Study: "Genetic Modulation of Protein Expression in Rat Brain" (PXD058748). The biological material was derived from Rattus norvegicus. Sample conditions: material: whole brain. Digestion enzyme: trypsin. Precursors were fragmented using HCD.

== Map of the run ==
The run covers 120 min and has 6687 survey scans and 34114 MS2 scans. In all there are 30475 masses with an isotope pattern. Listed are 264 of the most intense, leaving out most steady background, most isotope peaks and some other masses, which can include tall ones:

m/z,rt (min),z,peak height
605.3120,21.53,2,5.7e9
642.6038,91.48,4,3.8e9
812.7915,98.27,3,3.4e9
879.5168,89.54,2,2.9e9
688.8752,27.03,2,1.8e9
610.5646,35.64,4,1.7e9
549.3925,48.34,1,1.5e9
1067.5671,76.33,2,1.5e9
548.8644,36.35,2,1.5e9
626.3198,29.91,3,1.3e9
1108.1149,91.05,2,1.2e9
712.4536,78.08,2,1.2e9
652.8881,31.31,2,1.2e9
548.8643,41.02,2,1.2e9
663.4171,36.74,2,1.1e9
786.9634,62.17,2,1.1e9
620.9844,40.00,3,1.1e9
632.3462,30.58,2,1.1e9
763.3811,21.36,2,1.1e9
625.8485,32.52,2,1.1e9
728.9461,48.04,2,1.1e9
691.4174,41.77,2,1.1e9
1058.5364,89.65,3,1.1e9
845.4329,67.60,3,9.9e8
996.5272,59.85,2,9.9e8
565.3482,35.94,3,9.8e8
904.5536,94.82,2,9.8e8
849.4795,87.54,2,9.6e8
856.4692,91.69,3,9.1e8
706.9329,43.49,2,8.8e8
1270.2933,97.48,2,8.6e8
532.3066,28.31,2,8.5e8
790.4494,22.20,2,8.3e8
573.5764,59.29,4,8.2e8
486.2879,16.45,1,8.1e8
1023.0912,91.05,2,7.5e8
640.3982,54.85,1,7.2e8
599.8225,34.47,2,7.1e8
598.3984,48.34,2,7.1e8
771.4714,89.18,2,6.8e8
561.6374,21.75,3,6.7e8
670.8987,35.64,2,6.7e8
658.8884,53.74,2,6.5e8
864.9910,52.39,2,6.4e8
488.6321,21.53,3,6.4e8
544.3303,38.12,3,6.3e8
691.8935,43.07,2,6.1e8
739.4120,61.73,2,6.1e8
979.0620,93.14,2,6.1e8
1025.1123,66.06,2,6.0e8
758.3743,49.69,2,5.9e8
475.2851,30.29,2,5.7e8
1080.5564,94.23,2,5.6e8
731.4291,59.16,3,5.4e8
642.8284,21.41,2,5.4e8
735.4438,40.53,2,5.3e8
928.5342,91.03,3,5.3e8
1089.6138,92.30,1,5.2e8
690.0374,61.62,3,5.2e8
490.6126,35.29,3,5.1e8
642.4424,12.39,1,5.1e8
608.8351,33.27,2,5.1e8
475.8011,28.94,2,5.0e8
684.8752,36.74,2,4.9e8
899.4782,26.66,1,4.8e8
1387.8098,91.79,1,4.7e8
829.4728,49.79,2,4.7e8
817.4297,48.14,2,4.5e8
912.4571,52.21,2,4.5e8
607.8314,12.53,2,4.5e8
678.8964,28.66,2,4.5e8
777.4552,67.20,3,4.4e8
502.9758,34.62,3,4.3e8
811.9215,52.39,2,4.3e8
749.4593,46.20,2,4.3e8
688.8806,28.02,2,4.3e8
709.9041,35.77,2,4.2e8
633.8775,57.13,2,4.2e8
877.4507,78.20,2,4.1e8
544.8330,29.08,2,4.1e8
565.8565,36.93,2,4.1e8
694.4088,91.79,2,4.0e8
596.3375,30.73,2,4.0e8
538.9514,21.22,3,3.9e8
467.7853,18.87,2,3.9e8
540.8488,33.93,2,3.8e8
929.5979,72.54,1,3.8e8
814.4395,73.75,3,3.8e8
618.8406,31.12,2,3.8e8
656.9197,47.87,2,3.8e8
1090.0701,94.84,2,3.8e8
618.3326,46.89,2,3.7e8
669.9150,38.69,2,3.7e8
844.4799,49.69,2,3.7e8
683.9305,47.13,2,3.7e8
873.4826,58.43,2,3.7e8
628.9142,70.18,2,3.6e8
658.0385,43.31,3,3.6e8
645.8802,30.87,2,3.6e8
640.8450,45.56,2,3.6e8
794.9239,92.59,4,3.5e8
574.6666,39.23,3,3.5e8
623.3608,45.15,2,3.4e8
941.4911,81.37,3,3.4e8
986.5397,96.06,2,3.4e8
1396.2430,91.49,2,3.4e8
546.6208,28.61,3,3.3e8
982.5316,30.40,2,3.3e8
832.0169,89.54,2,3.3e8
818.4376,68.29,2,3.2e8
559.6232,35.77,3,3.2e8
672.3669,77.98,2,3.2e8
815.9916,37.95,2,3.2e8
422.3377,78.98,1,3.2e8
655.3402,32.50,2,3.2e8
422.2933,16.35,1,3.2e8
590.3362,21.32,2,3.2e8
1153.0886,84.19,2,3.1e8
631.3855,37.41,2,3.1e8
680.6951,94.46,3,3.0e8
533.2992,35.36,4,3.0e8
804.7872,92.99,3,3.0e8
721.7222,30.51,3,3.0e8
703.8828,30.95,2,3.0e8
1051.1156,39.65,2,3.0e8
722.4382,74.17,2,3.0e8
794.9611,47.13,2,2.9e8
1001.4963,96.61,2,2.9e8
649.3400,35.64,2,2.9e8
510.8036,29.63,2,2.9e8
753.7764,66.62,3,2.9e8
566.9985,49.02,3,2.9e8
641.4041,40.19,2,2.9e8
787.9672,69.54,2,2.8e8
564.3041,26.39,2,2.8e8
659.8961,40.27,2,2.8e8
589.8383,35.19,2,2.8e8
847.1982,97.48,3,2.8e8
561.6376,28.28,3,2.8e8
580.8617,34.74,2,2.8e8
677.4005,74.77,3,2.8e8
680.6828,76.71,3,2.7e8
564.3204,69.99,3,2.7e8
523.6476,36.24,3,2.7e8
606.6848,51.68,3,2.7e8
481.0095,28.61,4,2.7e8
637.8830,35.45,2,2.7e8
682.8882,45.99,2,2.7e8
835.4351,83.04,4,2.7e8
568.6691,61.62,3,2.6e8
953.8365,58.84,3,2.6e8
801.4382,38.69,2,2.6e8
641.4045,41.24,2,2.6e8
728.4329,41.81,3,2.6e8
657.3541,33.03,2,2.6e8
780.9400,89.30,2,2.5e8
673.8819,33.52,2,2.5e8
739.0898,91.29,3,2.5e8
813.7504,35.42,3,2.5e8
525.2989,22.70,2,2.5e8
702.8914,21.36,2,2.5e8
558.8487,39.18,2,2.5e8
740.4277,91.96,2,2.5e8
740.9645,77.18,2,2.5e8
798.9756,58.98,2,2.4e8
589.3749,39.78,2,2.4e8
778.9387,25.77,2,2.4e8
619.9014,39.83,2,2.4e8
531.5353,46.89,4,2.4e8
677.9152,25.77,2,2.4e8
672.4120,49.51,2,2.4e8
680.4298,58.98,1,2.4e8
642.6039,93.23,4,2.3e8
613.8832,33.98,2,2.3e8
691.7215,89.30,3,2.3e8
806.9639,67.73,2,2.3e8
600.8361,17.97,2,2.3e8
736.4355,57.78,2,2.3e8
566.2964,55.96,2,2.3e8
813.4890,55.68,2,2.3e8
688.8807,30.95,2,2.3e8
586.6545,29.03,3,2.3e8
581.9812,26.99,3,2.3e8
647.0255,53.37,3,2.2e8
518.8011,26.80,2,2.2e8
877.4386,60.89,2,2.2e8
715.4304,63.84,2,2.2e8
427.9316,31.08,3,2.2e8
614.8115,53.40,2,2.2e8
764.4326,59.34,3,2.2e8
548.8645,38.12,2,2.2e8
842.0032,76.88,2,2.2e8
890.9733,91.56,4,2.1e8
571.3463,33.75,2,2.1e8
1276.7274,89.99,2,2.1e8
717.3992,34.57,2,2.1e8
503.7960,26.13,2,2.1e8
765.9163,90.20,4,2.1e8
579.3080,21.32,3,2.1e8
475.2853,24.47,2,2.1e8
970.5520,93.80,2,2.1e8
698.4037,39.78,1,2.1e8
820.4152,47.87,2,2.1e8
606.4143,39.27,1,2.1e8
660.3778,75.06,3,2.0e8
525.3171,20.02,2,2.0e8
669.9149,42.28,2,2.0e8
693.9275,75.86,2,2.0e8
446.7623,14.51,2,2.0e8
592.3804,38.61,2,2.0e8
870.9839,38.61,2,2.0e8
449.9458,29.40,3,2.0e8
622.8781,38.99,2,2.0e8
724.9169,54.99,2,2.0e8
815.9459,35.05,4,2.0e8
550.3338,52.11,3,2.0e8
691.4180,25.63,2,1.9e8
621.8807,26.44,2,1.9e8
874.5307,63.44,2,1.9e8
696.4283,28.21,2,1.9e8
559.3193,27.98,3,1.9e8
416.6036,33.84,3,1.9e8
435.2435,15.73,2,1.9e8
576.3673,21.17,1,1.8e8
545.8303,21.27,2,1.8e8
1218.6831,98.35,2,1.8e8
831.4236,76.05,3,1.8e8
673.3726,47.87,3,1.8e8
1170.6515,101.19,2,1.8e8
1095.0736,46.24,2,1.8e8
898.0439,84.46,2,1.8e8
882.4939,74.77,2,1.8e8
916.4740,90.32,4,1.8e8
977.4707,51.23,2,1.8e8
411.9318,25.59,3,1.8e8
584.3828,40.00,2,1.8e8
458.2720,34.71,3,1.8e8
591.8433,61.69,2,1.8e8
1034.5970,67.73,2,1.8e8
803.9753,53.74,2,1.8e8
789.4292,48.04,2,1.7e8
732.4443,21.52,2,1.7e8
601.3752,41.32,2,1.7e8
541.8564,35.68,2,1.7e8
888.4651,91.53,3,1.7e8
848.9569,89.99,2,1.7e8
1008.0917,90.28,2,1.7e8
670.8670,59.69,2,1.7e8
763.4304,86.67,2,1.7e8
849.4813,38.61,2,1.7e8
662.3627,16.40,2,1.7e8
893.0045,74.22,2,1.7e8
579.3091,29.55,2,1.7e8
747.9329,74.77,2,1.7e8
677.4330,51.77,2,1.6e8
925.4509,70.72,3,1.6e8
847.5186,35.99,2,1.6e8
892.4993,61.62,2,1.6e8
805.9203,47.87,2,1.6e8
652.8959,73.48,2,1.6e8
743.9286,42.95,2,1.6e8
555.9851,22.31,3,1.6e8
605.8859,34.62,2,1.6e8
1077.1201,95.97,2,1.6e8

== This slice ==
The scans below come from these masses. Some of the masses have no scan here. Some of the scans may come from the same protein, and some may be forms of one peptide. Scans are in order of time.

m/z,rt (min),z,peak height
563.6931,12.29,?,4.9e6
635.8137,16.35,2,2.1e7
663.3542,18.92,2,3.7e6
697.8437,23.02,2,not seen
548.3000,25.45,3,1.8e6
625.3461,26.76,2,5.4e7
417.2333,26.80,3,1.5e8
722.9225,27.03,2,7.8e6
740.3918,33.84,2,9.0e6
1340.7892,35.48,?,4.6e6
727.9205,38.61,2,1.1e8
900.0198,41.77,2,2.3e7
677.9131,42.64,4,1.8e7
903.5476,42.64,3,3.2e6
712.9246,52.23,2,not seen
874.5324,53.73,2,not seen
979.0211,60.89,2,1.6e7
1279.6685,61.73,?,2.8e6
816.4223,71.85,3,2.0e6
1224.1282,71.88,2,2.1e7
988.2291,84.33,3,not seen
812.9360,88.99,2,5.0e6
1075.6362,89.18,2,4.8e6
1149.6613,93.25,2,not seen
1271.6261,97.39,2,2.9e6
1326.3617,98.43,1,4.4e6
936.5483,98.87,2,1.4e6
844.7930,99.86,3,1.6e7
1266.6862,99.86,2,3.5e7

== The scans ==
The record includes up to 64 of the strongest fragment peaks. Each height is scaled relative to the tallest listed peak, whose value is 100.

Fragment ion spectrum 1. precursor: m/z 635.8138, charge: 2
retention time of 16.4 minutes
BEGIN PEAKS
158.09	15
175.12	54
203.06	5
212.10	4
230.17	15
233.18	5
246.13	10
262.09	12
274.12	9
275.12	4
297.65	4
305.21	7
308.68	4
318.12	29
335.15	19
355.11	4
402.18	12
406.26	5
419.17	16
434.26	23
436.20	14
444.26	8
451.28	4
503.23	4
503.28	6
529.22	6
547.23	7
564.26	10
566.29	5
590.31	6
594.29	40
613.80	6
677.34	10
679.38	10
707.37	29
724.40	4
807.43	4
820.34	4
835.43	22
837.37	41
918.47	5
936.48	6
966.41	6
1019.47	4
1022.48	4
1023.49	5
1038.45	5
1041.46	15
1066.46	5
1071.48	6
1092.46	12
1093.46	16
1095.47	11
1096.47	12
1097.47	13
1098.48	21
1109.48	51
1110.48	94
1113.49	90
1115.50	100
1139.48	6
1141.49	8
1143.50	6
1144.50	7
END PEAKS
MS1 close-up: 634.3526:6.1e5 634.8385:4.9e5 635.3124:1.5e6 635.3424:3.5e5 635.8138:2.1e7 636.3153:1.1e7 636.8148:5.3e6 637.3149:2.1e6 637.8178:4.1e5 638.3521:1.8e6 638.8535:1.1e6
Peak identities:
175.12 → y1
335.15 → y2
436.20 → y3
564.26 → y4
677.34 → y5
837.37 → y6
434.26 → b1
594.29 → b2
707.37 → b3
835.43 → b4
936.48 → b5
158.09 → y1-17
318.12 → y2-17
419.17 → y3-17
547.23 → y4-17
820.34 → y6-17
918.47 → b5-18
406.26 → a1
566.29 → a2
679.38 → a3
807.43 → a4
402.18 → int(C(+57.02)LQ)
503.23 → int(C(+57.02)LQT)
305.21 → cleaved tag
Candidate peptides:
- (+304.21)-EC(+57.02)LQTC(+57.02)R	firm
Source protein: Protein AMBP (Ambp, Q64240)

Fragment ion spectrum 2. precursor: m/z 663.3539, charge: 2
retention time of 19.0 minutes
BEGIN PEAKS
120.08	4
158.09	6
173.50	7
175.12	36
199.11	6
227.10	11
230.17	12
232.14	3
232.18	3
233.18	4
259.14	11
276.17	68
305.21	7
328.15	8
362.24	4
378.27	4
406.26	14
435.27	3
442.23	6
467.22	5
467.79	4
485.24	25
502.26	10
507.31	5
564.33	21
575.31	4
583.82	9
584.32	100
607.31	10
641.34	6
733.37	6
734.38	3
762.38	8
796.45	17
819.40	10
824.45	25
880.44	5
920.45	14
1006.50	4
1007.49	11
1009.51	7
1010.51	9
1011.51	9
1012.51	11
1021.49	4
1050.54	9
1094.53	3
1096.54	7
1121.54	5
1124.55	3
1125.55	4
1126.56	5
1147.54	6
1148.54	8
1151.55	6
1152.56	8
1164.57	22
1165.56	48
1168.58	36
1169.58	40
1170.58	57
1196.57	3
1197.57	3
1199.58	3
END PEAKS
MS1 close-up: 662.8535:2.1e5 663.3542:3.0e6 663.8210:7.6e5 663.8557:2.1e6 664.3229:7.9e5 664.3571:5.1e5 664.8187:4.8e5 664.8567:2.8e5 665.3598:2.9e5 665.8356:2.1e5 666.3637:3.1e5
Peak identities:
175.12 → y1
276.17 → y2
502.26 → y4
762.38 → y6
819.40 → y7
920.45 → y8
406.26 → b1
507.31 → b2
564.33 → b3
824.45 → b5
1050.54 → b7
158.09 → y1-17
259.14 → y2-17
485.24 → y4-17
378.27 → a1
796.45 → a5
328.15 → int(PET)
305.21 → cleaved tag
Candidate peptides:
- (+304.21)-TTGPYPETR	firm
Source protein: Protein piccolo (Pclo, Q9JKS6)

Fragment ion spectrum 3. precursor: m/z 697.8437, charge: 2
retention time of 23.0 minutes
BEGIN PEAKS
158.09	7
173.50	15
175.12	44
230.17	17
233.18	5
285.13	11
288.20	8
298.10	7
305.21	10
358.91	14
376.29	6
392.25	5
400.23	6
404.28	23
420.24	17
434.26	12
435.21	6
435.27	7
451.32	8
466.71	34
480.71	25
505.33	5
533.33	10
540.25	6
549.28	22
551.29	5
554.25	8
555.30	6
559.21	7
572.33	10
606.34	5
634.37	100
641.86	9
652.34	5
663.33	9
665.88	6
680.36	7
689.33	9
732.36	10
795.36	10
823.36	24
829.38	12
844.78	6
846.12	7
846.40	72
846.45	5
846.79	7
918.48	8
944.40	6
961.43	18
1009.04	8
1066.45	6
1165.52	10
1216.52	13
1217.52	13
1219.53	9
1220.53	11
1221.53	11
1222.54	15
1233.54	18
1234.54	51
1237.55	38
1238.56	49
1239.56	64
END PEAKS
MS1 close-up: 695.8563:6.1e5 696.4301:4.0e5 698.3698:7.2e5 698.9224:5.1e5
Peak identities:
175.12 → y1
288.20 → y2
435.27 → y3
572.33 → y4
732.36 → y5
846.40 → y6
961.43 → y7
434.26 → b1
549.28 → b2
663.33 → b3
823.36 → b4
480.71 → b5^2
554.25 → b6^2
158.09 → y1-17
555.30 → y4-17
829.38 → y6-17
944.40 → y7-17
795.36 → a4
689.33 → precursor-17^2
559.21 → int(NC(+57.02)HF)
305.21 → cleaved tag
Candidate peptides:
- (+304.21)-EDNC(+57.02)HFLR	firm
Source protein: Rap guanine nucleotide exchange factor 4 (Rapgef4, D3KR63)

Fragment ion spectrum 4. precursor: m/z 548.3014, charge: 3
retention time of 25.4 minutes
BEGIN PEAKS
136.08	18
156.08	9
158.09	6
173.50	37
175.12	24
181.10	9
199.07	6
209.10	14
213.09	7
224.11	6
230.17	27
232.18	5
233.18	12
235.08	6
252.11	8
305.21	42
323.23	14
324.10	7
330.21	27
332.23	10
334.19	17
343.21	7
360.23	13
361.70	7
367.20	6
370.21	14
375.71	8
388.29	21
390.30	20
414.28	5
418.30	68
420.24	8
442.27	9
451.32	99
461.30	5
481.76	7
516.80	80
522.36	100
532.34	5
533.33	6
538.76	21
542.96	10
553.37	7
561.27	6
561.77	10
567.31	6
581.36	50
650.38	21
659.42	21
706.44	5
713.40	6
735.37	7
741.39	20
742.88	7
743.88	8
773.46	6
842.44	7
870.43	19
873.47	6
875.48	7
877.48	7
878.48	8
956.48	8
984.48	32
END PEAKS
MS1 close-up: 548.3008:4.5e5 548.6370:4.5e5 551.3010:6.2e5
Peak identities:
451.32 → y1
522.36 → y2
659.42 → y3
330.21 → y3^2
773.46 → y4
418.30 → b1
581.36 → b2
741.39 → b3
870.43 → b4
984.48 → b5
561.27 → b6^2
390.30 → a1
553.37 → a2
713.40 → a3
842.44 → a4
956.48 → a5
209.10 → int(HA)
224.11 → int(NH-28)
252.11 → int(NH)
324.10 → int(YC(+57.02))
136.08 → Imm-Y
305.21 → cleaved tag
Candidate peptides:
- (+304.21)-LYC(+57.02)ENHAK(+304.21)	firm
Source protein: PDZ and LIM domain protein 4 (Pdlim4, P36202)

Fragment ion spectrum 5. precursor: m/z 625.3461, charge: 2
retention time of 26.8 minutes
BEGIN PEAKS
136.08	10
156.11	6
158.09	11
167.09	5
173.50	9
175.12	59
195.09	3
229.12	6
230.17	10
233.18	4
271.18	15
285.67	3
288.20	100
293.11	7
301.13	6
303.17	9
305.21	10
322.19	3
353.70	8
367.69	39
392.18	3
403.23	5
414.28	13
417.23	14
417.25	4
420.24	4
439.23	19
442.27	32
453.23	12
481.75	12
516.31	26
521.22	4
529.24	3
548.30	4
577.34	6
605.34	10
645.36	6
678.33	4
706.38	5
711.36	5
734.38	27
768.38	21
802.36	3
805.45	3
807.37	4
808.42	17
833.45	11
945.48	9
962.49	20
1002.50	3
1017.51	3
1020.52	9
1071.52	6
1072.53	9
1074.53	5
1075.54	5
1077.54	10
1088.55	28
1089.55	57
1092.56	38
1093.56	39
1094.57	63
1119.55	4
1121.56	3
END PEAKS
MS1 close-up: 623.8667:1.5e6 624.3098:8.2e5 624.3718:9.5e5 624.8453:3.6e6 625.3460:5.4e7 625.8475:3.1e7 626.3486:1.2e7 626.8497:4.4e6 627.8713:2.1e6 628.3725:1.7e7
Peak identities:
175.12 → y1
288.20 → y2
417.25 → y3
516.31 → y4
645.36 → y5
808.42 → y6
442.27 → b1
605.34 → b2
734.38 → b3
833.45 → b4
417.23 → b4^2
962.49 → b5
481.75 → b5^2
158.09 → y1-17
271.18 → y2-17
414.28 → a1
577.34 → a2
706.38 → a3
805.45 → a4
229.12 → int(EV)
293.11 → int(YE)
392.18 → int(YEV)
521.22 → int(YEVE)
136.08 → Imm-Y
305.21 → cleaved tag
Candidate peptides:
- (+304.21)-HYEVEIR	firm
Source protein: Very-long-chain enoyl-CoA reductase (Tecr, Q64232)

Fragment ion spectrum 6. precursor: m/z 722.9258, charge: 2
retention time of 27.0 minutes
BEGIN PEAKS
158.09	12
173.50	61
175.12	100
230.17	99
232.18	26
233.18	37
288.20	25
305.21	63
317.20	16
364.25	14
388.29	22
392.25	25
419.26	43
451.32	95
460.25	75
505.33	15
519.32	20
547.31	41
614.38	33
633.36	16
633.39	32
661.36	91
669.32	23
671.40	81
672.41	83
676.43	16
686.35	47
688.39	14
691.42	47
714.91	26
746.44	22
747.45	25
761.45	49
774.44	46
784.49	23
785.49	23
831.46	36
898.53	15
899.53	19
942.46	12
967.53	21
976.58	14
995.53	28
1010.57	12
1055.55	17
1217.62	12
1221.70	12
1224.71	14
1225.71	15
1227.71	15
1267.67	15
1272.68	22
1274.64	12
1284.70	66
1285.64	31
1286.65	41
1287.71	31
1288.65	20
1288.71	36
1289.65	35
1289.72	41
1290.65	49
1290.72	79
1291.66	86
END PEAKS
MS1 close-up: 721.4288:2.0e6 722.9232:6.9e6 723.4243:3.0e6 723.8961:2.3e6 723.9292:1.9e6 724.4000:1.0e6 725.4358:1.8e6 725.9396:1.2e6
Peak identities:
451.32 → y1
614.38 → y2
671.40 → y3
784.49 → y4
898.53 → y5
419.26 → b1
547.31 → b2
661.36 → b3
774.44 → b4
831.46 → b5
519.32 → a2
633.36 → a3
746.44 → a4
305.21 → cleaved tag
785.49 → y4 M+1
Candidate peptides:
- (+304.21)-NQNIGYK(+304.21)	firm
Source protein: Small conductance calcium-activated potassium channel protein 3 (Kcnn3, P70605) (or a close relative)

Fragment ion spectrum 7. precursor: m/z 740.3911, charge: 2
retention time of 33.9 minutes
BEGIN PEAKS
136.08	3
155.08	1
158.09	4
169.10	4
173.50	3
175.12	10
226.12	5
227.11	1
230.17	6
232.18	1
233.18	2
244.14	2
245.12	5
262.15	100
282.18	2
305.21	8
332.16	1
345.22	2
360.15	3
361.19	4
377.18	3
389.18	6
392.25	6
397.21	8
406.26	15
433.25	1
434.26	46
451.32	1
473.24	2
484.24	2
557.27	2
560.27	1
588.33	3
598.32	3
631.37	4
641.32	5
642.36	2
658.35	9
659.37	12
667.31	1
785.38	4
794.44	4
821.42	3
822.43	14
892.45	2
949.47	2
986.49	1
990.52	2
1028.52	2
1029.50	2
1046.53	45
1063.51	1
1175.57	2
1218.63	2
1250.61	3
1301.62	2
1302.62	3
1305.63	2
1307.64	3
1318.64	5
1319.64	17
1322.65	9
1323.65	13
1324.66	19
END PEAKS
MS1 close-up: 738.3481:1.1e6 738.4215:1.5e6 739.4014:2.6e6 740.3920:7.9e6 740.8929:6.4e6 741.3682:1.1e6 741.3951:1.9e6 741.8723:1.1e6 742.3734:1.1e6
Peak identities:
175.12 → y1
262.15 → y2
377.18 → y3
658.35 → y6
821.42 → y7
892.45 → y8
949.47 → y9
1046.53 → y10
434.26 → b1
588.33 → b3
659.37 → b4
822.43 → b5
990.52 → b7
1218.63 → b9
158.09 → y1-17
244.14 → y2-18
245.12 → y2-17
360.15 → y3-17
473.24 → y4-17
641.32 → y6-17
1028.52 → y10-18
1029.50 → y10-17
406.26 → a1
631.37 → a4
794.44 → a5
155.08 → int(PG)
169.10 → int(PA)
226.12 → int(PGA)
282.18 → int(PAL)
332.16 → int(AYP)
389.18 → int(PGAY)
397.21 → int(PALD)
484.24 → int(PALDS)
557.27 → int(PGAYPA)
136.08 → Imm-Y
305.21 → cleaved tag
Candidate peptides:
- (+304.21)-EPGAYPALDSR	firm
Source protein: Secretogranin-1 (Chgb, O35314)

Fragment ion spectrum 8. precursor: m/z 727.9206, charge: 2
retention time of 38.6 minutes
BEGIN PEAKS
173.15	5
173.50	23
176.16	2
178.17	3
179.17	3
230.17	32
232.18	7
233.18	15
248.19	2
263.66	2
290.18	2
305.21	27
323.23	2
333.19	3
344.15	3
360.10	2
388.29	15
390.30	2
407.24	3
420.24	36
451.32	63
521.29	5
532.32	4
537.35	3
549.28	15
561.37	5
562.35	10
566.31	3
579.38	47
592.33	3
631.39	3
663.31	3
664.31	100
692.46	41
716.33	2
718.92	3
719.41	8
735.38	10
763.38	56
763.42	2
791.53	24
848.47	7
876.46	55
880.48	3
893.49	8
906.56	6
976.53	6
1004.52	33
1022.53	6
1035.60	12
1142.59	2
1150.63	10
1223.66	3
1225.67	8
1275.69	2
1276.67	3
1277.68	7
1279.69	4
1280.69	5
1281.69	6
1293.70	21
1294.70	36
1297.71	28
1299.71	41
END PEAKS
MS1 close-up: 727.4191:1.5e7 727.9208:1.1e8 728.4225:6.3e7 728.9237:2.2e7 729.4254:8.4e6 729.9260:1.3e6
Peak identities:
451.32 → y1
579.38 → y2
692.46 → y3
791.53 → y4
906.56 → y5
1035.60 → y6
420.24 → b1
549.28 → b2
664.31 → b3
763.38 → b4
876.46 → b5
1004.52 → b6
561.37 → y2-18
562.35 → y2-17
521.29 → a2
735.38 → a4
848.47 → a5
976.53 → a6
718.92 → precursor-18^2
719.41 → precursor-17^2
344.15 → int(EDV)
305.21 → cleaved tag
Candidate peptides:
- (+304.21)-DEDVLQK(+304.21)	firm
Source protein: Very-long-chain enoyl-CoA reductase (Tecr, Q64232)

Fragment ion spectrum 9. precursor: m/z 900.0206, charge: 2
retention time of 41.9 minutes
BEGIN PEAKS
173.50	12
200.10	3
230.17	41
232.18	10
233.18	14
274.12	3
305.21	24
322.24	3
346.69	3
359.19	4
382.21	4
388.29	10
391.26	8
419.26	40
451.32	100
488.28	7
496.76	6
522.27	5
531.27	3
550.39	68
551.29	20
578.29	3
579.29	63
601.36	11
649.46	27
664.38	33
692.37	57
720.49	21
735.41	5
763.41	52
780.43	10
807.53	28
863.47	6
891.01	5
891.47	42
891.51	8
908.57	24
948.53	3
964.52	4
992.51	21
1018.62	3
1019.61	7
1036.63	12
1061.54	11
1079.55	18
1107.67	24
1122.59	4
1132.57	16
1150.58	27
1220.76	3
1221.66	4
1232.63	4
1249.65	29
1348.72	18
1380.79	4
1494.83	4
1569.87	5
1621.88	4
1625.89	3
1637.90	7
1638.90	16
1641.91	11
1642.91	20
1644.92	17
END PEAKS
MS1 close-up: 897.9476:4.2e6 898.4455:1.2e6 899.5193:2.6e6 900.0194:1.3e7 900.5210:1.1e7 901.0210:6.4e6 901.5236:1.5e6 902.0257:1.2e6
Peak identities:
451.32 → y1
550.39 → y2
649.46 → y3
720.49 → y4
807.53 → y5
908.57 → y6
1036.63 → y7
1107.67 → y8
1220.76 → y9
1380.79 → y10
419.26 → b1
579.29 → b2
692.37 → b3
763.41 → b4
891.47 → b5
992.51 → b6
1079.55 → b7
1150.58 → b8
1249.65 → b9
1348.72 → b10
1018.62 → y7-18
1019.61 → y7-17
1061.54 → b7-18
1132.57 → b8-18
1232.63 → b9-17
391.26 → a1
551.29 → a2
664.38 → a3
735.41 → a4
863.47 → a5
964.52 → a6
1122.59 → a8
1221.66 → a9
891.01 → precursor-18^2
891.51 → precursor-17^2
200.10 → int(AQ)
274.12 → int(C(+57.02)I)
359.19 → int(TSAV)
305.21 → cleaved tag
Candidate peptides:
- (+304.21)-NC(+57.02)IAQTSAVVK(+304.21)	firm
Source protein: Protein MIX23 (Ccdc58_predicted, A6IRE1)

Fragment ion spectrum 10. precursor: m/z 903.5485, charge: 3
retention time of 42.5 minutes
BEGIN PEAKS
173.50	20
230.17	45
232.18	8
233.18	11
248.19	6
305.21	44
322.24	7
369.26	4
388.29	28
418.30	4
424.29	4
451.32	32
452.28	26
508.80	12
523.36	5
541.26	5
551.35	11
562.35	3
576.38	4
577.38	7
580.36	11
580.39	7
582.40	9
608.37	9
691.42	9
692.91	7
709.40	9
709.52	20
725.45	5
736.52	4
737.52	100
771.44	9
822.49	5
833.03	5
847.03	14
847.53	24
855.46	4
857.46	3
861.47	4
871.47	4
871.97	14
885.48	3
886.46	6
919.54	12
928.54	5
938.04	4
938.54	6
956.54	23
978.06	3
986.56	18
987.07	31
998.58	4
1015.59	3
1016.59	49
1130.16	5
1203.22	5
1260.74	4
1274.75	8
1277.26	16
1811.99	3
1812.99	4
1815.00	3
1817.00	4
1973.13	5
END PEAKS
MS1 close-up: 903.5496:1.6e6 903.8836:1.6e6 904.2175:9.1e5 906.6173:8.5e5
Peak identities:
451.32 → y1
580.36 → y2
709.40 → y3
822.49 → y4
919.54 → y5
1016.59 → y6
508.80 → y6^2
938.04 → y11^2
986.56 → y12^2
737.52 → b1
369.26 → b1^2
1260.74 → b6
847.03 → b7^2
562.35 → y2-18
998.58 → y6-18
978.06 → y12-17^2
709.52 → a1
956.54 → int(PPAEEK(+304.21))
305.21 → cleaved tag
847.53 → b7^2 M+1
938.54 → y11^2 M+1
987.07 → y12^2 M+1
Candidate peptides:
- (+304.21)-K(+304.21)PPAEEK(+304.21)PPLEEK(+304.21)	firm
Source protein: Protein piccolo (Pclo, Q9JKS6)

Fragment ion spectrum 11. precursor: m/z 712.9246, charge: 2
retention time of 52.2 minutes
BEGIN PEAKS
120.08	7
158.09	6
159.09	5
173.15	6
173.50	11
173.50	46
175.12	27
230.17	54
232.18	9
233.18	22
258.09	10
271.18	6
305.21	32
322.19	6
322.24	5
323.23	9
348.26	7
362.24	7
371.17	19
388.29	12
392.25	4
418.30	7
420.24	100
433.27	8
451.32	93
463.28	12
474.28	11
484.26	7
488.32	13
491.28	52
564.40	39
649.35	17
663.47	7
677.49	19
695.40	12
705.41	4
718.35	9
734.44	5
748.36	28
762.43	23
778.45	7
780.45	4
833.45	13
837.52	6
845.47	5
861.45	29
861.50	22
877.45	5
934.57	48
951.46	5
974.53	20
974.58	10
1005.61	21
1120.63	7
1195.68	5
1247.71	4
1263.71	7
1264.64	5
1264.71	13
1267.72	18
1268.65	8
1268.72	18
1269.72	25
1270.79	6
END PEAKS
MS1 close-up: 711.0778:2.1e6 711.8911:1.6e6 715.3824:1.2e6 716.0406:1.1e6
Peak identities:
451.32 → y1
564.40 → y2
677.49 → y3
837.52 → y4
934.57 → y5
1005.61 → y6
420.24 → b1
491.28 → b2
748.36 → b4
861.45 → b5
974.53 → b6
392.25 → a1
463.28 → a2
833.45 → a5
258.09 → int(PC(+57.02))
371.17 → int(PC(+57.02)L)
484.26 → int(PC(+57.02)LL)
305.21 → cleaved tag
Candidate peptides:
- (+304.21)-DAPC(+57.02)LLK(+304.21)	firm
Source protein: Protein OS-9 (Os9, Q5RKH6)

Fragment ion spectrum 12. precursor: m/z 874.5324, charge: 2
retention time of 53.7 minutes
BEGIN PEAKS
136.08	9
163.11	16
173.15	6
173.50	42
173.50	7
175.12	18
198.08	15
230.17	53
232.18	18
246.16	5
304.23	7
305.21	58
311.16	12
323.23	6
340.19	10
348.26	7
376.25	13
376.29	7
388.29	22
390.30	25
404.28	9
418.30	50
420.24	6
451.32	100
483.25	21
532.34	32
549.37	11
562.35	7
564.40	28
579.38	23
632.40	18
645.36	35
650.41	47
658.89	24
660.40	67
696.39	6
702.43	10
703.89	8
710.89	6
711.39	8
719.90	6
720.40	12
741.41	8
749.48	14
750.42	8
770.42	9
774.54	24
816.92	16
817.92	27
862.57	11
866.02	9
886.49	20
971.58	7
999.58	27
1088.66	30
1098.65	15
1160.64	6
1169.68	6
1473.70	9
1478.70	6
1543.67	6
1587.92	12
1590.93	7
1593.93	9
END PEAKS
Peak identities:
451.32 → y1
579.38 → y2
650.41 → y3
749.48 → y4
862.57 → y5
1088.66 → y7
418.30 → b1
532.34 → b2
660.40 → b3
886.49 → b5
999.58 → b6
1098.65 → b7
1169.68 → b8
562.35 → y2-17
390.30 → a1
632.40 → a3
971.58 → a6
866.02 → precursor-17^2
340.19 → int(PEL)
305.21 → cleaved tag
Candidate peptides:
- (+304.21)-LNQPELVAQK(+304.21)	firm
Source protein: GA binding protein transcription factor subunit alpha (Gabpa, D4ACQ9)

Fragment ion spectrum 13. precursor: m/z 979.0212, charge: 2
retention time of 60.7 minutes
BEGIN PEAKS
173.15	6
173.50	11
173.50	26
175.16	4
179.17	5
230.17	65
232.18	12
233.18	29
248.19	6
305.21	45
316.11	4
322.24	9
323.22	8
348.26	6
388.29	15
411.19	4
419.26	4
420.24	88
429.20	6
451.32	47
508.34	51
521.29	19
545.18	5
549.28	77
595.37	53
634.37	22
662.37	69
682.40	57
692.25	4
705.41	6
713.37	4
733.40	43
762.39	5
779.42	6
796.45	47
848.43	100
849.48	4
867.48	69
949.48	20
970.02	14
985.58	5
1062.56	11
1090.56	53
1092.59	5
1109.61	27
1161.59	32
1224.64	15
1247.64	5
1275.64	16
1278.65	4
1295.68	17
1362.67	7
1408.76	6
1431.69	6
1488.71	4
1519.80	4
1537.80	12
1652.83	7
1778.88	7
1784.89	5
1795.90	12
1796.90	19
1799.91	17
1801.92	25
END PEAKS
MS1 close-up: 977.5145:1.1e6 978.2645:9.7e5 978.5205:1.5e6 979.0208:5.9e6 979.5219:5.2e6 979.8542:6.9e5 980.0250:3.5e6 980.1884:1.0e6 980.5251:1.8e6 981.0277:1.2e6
Peak identities:
451.32 → y1
508.34 → y2
595.37 → y3
682.40 → y4
796.45 → y5
867.48 → y6
1109.61 → y8
1224.64 → y9
1295.68 → y10
1408.76 → y11
1537.80 → y12
420.24 → b1
549.28 → b2
662.37 → b3
733.40 → b4
848.43 → b5
1090.56 → b7
1161.59 → b8
1275.64 → b9
1362.67 → b10
779.42 → y5-17
849.48 → y6-18
1092.59 → y8-17
1278.65 → y10-17
1519.80 → y12-18
1431.69 → b11-18
1488.71 → b12-18
521.29 → a2
634.37 → a3
705.41 → a4
1062.56 → a7
1247.64 → a9
970.02 → precursor-18^2
316.11 → int(ADE)
429.20 → int(ELAD)
305.21 → cleaved tag
Candidate peptides:
- (+304.21)-DELADEIANSSGK(+304.21)	firm
Source protein: Myosin-9 (Myh9, Q62812)

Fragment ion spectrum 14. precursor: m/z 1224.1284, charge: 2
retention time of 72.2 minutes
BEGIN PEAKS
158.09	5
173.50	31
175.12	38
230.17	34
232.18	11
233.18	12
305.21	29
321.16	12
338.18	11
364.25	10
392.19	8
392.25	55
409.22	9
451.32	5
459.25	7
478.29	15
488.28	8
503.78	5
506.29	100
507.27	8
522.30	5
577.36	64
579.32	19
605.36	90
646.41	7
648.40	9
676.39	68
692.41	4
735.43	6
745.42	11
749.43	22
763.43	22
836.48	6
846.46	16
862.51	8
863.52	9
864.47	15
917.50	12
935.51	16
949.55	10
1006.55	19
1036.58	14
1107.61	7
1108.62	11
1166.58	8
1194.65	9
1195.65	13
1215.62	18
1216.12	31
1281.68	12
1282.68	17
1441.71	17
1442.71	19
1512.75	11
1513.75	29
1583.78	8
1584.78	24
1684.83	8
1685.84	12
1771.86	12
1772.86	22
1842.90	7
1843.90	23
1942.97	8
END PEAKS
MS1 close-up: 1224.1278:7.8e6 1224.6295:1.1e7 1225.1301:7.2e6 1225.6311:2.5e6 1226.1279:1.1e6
Peak identities:
175.12 → y1
338.18 → y2
409.22 → y3
522.30 → y4
579.32 → y5
692.41 → y6
749.43 → y7
862.51 → y8
949.55 → y9
1036.58 → y10
1107.61 → y11
1194.65 → y12
1281.68 → y13
1441.71 → y14
1512.75 → y15
1583.78 → y16
1684.83 → y17
1771.86 → y18
1842.90 → y19
392.25 → b1
506.29 → b2
605.36 → b3
676.39 → b4
763.43 → b5
864.47 → b6
935.51 → b7
1006.55 → b8
1166.58 → b9
158.09 → y1-17
321.16 → y2-17
392.19 → y3-17
488.28 → b2-18
745.42 → b5-18
846.46 → b6-18
917.50 → b7-18
364.25 → a1
478.29 → a2
577.36 → a3
648.40 → a4
735.43 → a5
836.48 → a6
1215.62 → precursor-17^2
305.21 → cleaved tag
863.52 → y8 M+1
1216.12 → precursor-17^2 M+1
1282.68 → y13 M+1
1442.71 → y14 M+1
1685.84 → y17 M+1
1772.86 → y18 M+1
Candidate peptides:
- (+304.21)-SNVASTAAC(+57.02)SSASSLGLGLAYR	firm
Source protein: Alpha-internexin (Ina, P23565)

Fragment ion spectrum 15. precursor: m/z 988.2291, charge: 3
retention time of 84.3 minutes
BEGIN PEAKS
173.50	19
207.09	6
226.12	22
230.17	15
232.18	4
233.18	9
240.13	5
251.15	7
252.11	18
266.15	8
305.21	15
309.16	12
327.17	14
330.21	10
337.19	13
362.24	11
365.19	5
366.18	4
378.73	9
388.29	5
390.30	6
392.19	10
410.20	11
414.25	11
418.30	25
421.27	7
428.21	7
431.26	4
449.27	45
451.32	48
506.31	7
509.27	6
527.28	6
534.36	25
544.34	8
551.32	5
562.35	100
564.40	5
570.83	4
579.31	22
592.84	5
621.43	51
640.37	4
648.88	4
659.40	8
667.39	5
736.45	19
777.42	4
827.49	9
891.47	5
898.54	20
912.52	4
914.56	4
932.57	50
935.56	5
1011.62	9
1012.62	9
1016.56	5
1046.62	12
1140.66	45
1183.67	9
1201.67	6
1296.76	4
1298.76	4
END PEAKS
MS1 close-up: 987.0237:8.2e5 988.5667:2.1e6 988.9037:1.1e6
Peak identities:
451.32 → y1
564.40 → y2
621.43 → y3
736.45 → y4
932.57 → y6
1046.62 → y7
1183.67 → y8
1296.76 → y9
648.88 → y9^2
362.24 → b1
449.27 → b2
562.35 → b3
659.40 → b4
827.49 → b6
898.54 → b7
1011.62 → b8
1140.66 → b9
914.56 → y6-18
640.37 → y9-17^2
431.26 → b2-18
544.34 → b3-18
421.27 → a2
534.36 → a3
226.12 → int(PQ)
240.13 → int(PAA)
251.15 → int(IH)
252.11 → int(HN)
266.15 → int(PPA)
309.16 → int(PQT-18)
327.17 → int(PQT)
337.19 → int(PPAA)
365.19 → int(IHN)
428.21 → int(PQTT)
527.28 → int(PQTTV)
579.31 → int(PPAALE)
305.21 → cleaved tag
1012.62 → b8 M+1
Candidate peptides:
- (+304.21)-GSLPPAALEPQTTVIHNPVDGIK(+304.21)	firm
Source protein: Calcium/calmodulin-dependent protein kinase type II subunit beta (Camk2b, P08413)

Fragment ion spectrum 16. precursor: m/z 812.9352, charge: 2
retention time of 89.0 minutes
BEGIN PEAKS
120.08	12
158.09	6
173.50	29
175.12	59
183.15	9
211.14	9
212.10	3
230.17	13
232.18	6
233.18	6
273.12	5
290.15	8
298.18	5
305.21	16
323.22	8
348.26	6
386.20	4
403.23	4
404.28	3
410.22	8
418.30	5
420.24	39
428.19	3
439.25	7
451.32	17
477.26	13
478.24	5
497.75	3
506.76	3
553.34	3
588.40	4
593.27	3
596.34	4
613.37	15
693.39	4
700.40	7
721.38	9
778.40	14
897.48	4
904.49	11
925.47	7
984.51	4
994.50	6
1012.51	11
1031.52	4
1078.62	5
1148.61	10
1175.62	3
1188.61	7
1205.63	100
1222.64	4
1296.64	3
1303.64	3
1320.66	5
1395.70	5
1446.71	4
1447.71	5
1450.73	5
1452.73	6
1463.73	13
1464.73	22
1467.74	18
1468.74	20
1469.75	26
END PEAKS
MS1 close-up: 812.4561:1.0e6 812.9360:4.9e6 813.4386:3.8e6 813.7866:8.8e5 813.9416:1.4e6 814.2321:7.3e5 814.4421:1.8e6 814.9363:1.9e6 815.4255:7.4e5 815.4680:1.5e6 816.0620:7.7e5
Peak identities:
175.12 → y1
290.15 → y2
403.23 → y3
613.37 → y5
700.40 → y6
904.49 → y8
1148.61 → y10
1205.63 → y11
420.24 → b1
477.26 → b2
721.38 → b4
778.40 → b5
925.47 → b6
1012.51 → b7
1222.64 → b9
158.09 → y1-17
273.12 → y2-17
386.20 → y3-17
596.34 → y5-17
1188.61 → y11-17
994.50 → b7-18
693.39 → a4
897.48 → a6
984.51 → a7
183.15 → int(PL-28)
211.14 → int(PL)
298.18 → int(SPL)
439.25 → int(PLID)
120.08 → Imm-F
305.21 → cleaved tag
Candidate peptides:
- (+304.21)-DGPFGFSPLIDR	firm
Source protein: Neuropilin and tolloid-like protein 2 (Neto2, C6K2K4)

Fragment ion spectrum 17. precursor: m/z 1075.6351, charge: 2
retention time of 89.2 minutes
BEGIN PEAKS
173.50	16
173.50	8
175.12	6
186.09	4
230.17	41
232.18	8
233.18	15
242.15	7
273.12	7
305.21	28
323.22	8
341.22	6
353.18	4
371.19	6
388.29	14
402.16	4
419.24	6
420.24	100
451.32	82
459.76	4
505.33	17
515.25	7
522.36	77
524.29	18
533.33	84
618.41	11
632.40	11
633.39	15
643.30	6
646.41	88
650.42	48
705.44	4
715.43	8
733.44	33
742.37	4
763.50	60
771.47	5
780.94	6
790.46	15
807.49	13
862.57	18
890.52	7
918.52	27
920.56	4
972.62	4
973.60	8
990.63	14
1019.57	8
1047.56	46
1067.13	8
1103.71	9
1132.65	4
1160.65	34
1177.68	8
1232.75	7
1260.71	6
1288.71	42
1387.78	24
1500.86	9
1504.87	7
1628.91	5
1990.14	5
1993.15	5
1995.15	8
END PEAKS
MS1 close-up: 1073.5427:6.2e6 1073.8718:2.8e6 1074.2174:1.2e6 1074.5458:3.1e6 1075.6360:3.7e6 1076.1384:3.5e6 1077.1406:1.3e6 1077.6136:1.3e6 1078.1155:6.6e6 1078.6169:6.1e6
Peak identities:
451.32 → y1
522.36 → y2
650.42 → y3
763.50 → y4
862.57 → y5
990.63 → y6
1103.71 → y7
1232.75 → y8
1504.87 → y11
420.24 → b1
533.33 → b2
646.41 → b3
733.44 → b4
790.46 → b5
918.52 → b6
1047.56 → b7
1160.65 → b8
1288.71 → b9
1387.78 → b10
1500.86 → b11
1628.91 → b12
632.40 → y3-18
633.39 → y3-17
973.60 → y6-17
715.43 → b4-18
505.33 → a2
618.41 → a3
705.44 → a4
890.52 → a6
1019.57 → a7
1132.65 → a8
1260.71 → a9
1067.13 → precursor-17^2
186.09 → int(GQ)
242.15 → int(LQ)
273.12 → int(SGQ)
341.22 → int(LQV)
353.18 → int(QEL-18)
371.19 → int(QEL)
402.16 → int(SGQE)
305.21 → cleaved tag
Candidate peptides:
- (+304.21)-DIISGQELQVLQAK(+304.21)	firm
Source protein: Valine--tRNA ligase, mitochondrial (Vars2, Q6MG21)

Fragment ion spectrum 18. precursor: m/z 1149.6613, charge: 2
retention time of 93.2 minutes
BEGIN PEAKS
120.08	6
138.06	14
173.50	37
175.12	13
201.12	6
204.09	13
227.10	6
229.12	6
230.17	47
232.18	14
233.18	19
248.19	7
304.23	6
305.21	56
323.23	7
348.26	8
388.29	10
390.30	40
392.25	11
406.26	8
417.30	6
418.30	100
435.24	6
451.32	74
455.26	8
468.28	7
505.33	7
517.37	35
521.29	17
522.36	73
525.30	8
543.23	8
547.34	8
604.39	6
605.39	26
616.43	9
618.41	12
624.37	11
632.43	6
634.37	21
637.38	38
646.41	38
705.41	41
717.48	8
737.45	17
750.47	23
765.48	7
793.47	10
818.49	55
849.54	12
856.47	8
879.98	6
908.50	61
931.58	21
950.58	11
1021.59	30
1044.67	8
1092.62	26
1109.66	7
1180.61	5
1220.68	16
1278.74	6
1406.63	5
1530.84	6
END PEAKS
Peak identities:
451.32 → y1
522.36 → y2
637.38 → y3
750.47 → y4
849.54 → y5
950.58 → y6
418.30 → b1
517.37 → b2
646.41 → b3
793.47 → b4
908.50 → b5
1021.59 → b6
1092.62 → b7
1220.68 → b8
505.33 → y2-17
1530.84 → b11-18
390.30 → a1
618.41 → a3
765.48 → a4
201.12 → int(TV)
229.12 → int(VE)
120.08 → Imm-F
305.21 → cleaved tag
Candidate peptides:
- (+304.21)-IVEFDLAQQTVIDAK(+304.21)	firm
Source protein: Neurexophilin-1 (Nxph1, Q63366)

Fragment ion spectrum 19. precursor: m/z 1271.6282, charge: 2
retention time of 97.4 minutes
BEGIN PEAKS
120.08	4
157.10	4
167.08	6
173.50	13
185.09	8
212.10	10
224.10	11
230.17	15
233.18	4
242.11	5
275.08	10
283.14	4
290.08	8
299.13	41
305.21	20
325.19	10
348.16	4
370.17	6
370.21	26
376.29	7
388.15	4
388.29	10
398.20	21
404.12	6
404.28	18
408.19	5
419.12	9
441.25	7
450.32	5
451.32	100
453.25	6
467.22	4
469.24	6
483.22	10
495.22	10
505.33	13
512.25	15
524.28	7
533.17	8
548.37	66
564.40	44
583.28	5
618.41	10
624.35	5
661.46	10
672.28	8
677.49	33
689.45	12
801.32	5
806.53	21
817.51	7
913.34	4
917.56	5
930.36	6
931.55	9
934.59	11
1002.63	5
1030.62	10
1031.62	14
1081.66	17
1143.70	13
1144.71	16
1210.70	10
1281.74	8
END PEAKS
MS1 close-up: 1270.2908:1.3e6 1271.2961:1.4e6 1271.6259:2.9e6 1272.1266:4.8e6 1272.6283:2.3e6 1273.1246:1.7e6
Peak identities:
451.32 → y1
564.40 → y2
677.49 → y3
806.53 → y4
934.59 → y5
1081.66 → y6
1210.70 → y7
1281.74 → y8
185.09 → b2
483.22 → b6
917.56 → y5-17
167.08 → b2-18
408.19 → b5-18
157.10 → a2
224.10 → int(PSG-18)
242.11 → int(PSG)
299.13 → int(PSGG)
348.16 → int(EFA)
398.20 → int(PSGGV)
404.12 → int(NC(+57.02)E)
419.12 → int(C(+57.02)EE)
495.22 → int(FAEF)
512.25 → int(PSGGVN)
533.17 → int(NC(+57.02)EE)
120.08 → Imm-F
305.21 → cleaved tag
Candidate peptides:
- (+42.01)-AAPSGGVNC(+57.02)EEFAEFQELLK(+304.21)	firm
Source protein: Protein MIX23 (Ccdc58_predicted, A6IRE1)

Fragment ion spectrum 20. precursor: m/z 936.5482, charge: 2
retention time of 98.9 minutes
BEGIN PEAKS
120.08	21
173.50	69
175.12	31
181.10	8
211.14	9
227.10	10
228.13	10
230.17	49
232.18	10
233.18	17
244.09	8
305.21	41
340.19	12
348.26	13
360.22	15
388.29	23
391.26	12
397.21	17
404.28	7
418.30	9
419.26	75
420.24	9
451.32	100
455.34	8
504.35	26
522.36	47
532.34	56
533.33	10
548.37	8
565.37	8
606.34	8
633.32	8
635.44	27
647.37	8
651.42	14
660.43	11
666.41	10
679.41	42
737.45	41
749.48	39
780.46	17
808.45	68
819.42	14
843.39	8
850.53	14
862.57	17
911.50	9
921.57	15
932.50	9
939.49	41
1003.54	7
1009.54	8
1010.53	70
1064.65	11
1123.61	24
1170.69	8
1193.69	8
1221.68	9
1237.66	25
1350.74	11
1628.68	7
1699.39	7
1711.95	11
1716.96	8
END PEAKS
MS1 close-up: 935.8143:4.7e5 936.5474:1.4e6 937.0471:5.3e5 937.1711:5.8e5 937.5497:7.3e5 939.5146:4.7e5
Peak identities:
451.32 → y1
522.36 → y2
635.44 → y3
749.48 → y4
862.57 → y5
1064.65 → y7
1193.69 → y8
419.26 → b1
532.34 → b2
679.41 → b3
808.45 → b4
939.49 → b5
1010.53 → b6
1123.61 → b7
1237.66 → b8
1350.74 → b9
391.26 → a1
504.35 → a2
651.42 → a3
780.46 → a4
911.50 → a5
228.13 → int(IN)
120.08 → Imm-F
305.21 → cleaved tag
Candidate peptides:
- (+304.21)-NLFEMAINLAK(+304.21)	firm
Source protein: Vacuolar protein sorting-associated protein 11 homolog (Vps11, D3ZTB4)

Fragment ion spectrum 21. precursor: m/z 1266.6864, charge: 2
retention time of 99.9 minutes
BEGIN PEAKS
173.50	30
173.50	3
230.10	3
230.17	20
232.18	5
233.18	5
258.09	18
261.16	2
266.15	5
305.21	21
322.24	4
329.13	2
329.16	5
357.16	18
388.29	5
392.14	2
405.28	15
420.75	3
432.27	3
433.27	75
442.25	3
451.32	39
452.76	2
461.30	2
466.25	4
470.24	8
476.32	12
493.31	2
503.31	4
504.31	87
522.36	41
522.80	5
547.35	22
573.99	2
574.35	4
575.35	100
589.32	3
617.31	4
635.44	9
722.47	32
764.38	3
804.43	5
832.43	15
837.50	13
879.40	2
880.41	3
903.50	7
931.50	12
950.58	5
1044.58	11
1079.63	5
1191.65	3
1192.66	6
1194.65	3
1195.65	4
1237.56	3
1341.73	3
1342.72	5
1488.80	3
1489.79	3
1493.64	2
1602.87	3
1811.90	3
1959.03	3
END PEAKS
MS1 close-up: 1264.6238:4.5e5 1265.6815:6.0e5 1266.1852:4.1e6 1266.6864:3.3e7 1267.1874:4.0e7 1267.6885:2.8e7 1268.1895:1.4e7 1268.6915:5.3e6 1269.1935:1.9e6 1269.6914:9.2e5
Peak identities:
451.32 → y1
522.36 → y2
635.44 → y3
722.47 → y4
837.50 → y5
950.58 → y6
1079.63 → y7
1194.65 → y8
1341.73 → y9
1488.80 → y10
433.27 → b1
504.31 → b2
575.35 → b3
832.43 → b5
931.50 → b6
1044.58 → b7
1191.65 → b8
589.32 → y8-17^2
405.28 → a1
476.32 → a2
547.35 → a3
804.43 → a5
903.50 → a6
230.10 → int(PC(+57.02)-28)
258.09 → int(PC(+57.02))
261.16 → int(LF)
329.13 → int(APC(+57.02))
357.16 → int(PC(+57.02)V)
392.14 → int(FDE)
470.24 → int(PC(+57.02)VL)
617.31 → int(PC(+57.02)VLF)
764.38 → int(PC(+57.02)VLFF)
305.21 → cleaved tag
1195.65 → y8 M+1
1489.79 → y10 M+1
Candidate peptides:
- (+304.21)-QAAPC(+57.02)VLFFDELDSIAK(+304.21)	firm
Source protein: Transitional endoplasmic reticulum ATPase (Vcp, P46462)

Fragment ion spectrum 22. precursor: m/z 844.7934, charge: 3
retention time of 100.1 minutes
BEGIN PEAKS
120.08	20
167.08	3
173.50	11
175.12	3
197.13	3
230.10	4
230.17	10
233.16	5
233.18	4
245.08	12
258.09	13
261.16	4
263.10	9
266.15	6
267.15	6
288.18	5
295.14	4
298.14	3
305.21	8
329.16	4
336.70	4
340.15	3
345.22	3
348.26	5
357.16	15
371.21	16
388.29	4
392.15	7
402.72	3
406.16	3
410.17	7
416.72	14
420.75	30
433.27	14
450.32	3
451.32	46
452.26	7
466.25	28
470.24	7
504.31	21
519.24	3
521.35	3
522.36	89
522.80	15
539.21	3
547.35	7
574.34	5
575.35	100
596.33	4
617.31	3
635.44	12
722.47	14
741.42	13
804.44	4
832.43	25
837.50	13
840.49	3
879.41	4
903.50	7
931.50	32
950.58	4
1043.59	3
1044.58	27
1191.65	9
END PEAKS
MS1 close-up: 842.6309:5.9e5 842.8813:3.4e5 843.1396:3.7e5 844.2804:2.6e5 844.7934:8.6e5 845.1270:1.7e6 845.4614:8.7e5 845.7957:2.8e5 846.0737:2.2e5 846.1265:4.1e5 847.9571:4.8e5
Same neutral mass as scan 21, at another charge and at about the same time. Shared peaks include scan 21's b7, b8, y1, y2, y3, y4, y5 and y6.
Peak identities:
451.32 → y1
522.36 → y2
635.44 → y3
722.47 → y4
837.50 → y5
950.58 → y6
433.27 → b1
504.31 → b2
575.35 → b3
832.43 → b5
931.50 → b6
1044.58 → b7
1191.65 → b8
547.35 → a3
804.44 → a5
903.50 → a6
230.10 → int(PC(+57.02)-28)
233.16 → int(LF-28)
245.08 → int(DE)
258.09 → int(PC(+57.02))
261.16 → int(LF)
263.10 → int(FD)
267.15 → int(FF-28)
295.14 → int(FF)
357.16 → int(PC(+57.02)V)
392.15 → int(FDE)
410.17 → int(FFD)
470.24 → int(PC(+57.02)VL)
539.21 → int(FFDE)
617.31 → int(PC(+57.02)VLF)
120.08 → Imm-F
305.21 → cleaved tag
Candidate peptides:
- (+304.21)-QAAPC(+57.02)VLFFDELDSIAK(+304.21)	firm
Source protein: Transitional endoplasmic reticulum ATPase (Vcp, P46462)

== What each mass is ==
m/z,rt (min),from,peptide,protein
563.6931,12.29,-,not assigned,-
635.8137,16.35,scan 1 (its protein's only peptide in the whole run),(+304.21)-EC(+57.02)LQTC(+57.02)R,Ambp (rests on one peptide)
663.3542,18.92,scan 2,(+304.21)-TTGPYPETR,Pclo
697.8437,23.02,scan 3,(+304.21)-EDNC(+57.02)HFLR,Rapgef4
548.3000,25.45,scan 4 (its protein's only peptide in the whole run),(+304.21)-LYC(+57.02)ENHAK(+304.21),Pdlim4 (rests on one peptide)
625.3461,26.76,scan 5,(+304.21)-HYEVEIR,Tecr
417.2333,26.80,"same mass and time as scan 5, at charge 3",(+304.21)-HYEVEIR,Tecr
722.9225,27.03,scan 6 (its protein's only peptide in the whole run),(+304.21)-NQNIGYK(+304.21),Kcnn3 (or a close relative) (rests on one peptide)
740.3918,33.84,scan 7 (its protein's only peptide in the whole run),(+304.21)-EPGAYPALDSR,Chgb (rests on one peptide)
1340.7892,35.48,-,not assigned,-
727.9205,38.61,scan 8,(+304.21)-DEDVLQK(+304.21),Tecr
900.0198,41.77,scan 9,(+304.21)-NC(+57.02)IAQTSAVVK(+304.21),Protein MIX23 (A6IRE1)
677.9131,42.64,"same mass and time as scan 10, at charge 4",(+304.21)-K(+304.21)PPAEEK(+304.21)PPLEEK(+304.21),Pclo
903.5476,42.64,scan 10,(+304.21)-K(+304.21)PPAEEK(+304.21)PPLEEK(+304.21),Pclo
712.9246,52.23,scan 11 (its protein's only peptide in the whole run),(+304.21)-DAPC(+57.02)LLK(+304.21),Os9 (rests on one peptide)
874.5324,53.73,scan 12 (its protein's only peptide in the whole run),(+304.21)-LNQPELVAQK(+304.21),Gabpa (rests on one peptide)
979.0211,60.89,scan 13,(+304.21)-DELADEIANSSGK(+304.21),Myh9
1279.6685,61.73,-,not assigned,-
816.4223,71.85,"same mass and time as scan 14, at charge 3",(+304.21)-SNVASTAAC(+57.02)SSASSLGLGLAYR,Ina
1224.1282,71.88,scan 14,(+304.21)-SNVASTAAC(+57.02)SSASSLGLGLAYR,Ina
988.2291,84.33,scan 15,(+304.21)-GSLPPAALEPQTTVIHNPVDGIK(+304.21),Camk2b
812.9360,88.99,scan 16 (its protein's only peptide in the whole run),(+304.21)-DGPFGFSPLIDR,Neto2 (rests on one peptide)
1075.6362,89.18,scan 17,(+304.21)-DIISGQELQVLQAK(+304.21),Vars2
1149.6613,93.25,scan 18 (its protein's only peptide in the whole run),(+304.21)-IVEFDLAQQTVIDAK(+304.21),Nxph1 (rests on one peptide)
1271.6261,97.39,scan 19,(+42.01)-AAPSGGVNC(+57.02)EEFAEFQELLK(+304.21),Protein MIX23 (A6IRE1)
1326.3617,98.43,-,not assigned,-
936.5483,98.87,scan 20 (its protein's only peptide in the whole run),(+304.21)-NLFEMAINLAK(+304.21),Vps11 (rests on one peptide)
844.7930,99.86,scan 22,(+304.21)-QAAPC(+57.02)VLFFDELDSIAK(+304.21),Vcp
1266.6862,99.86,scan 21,(+304.21)-QAAPC(+57.02)VLFFDELDSIAK(+304.21),Vcp

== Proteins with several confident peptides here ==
- Scans 2 and 10: 2 peptides of Protein piccolo (Pclo, Q9JKS6). These scans cover residues 1176-1188 and 2987-2995 of its 5085 residues.
- Scans 5 and 8: 2 peptides of Very-long-chain enoyl-CoA reductase (Tecr, Q64232). These scans cover residues 3-9 and 61-67 of its 308 residues.
- Scans 9 and 19: 2 peptides of Protein MIX23 (Ccdc58_predicted, A6IRE1). These scans cover residues 2-21 and 73-83 of its 110 residues.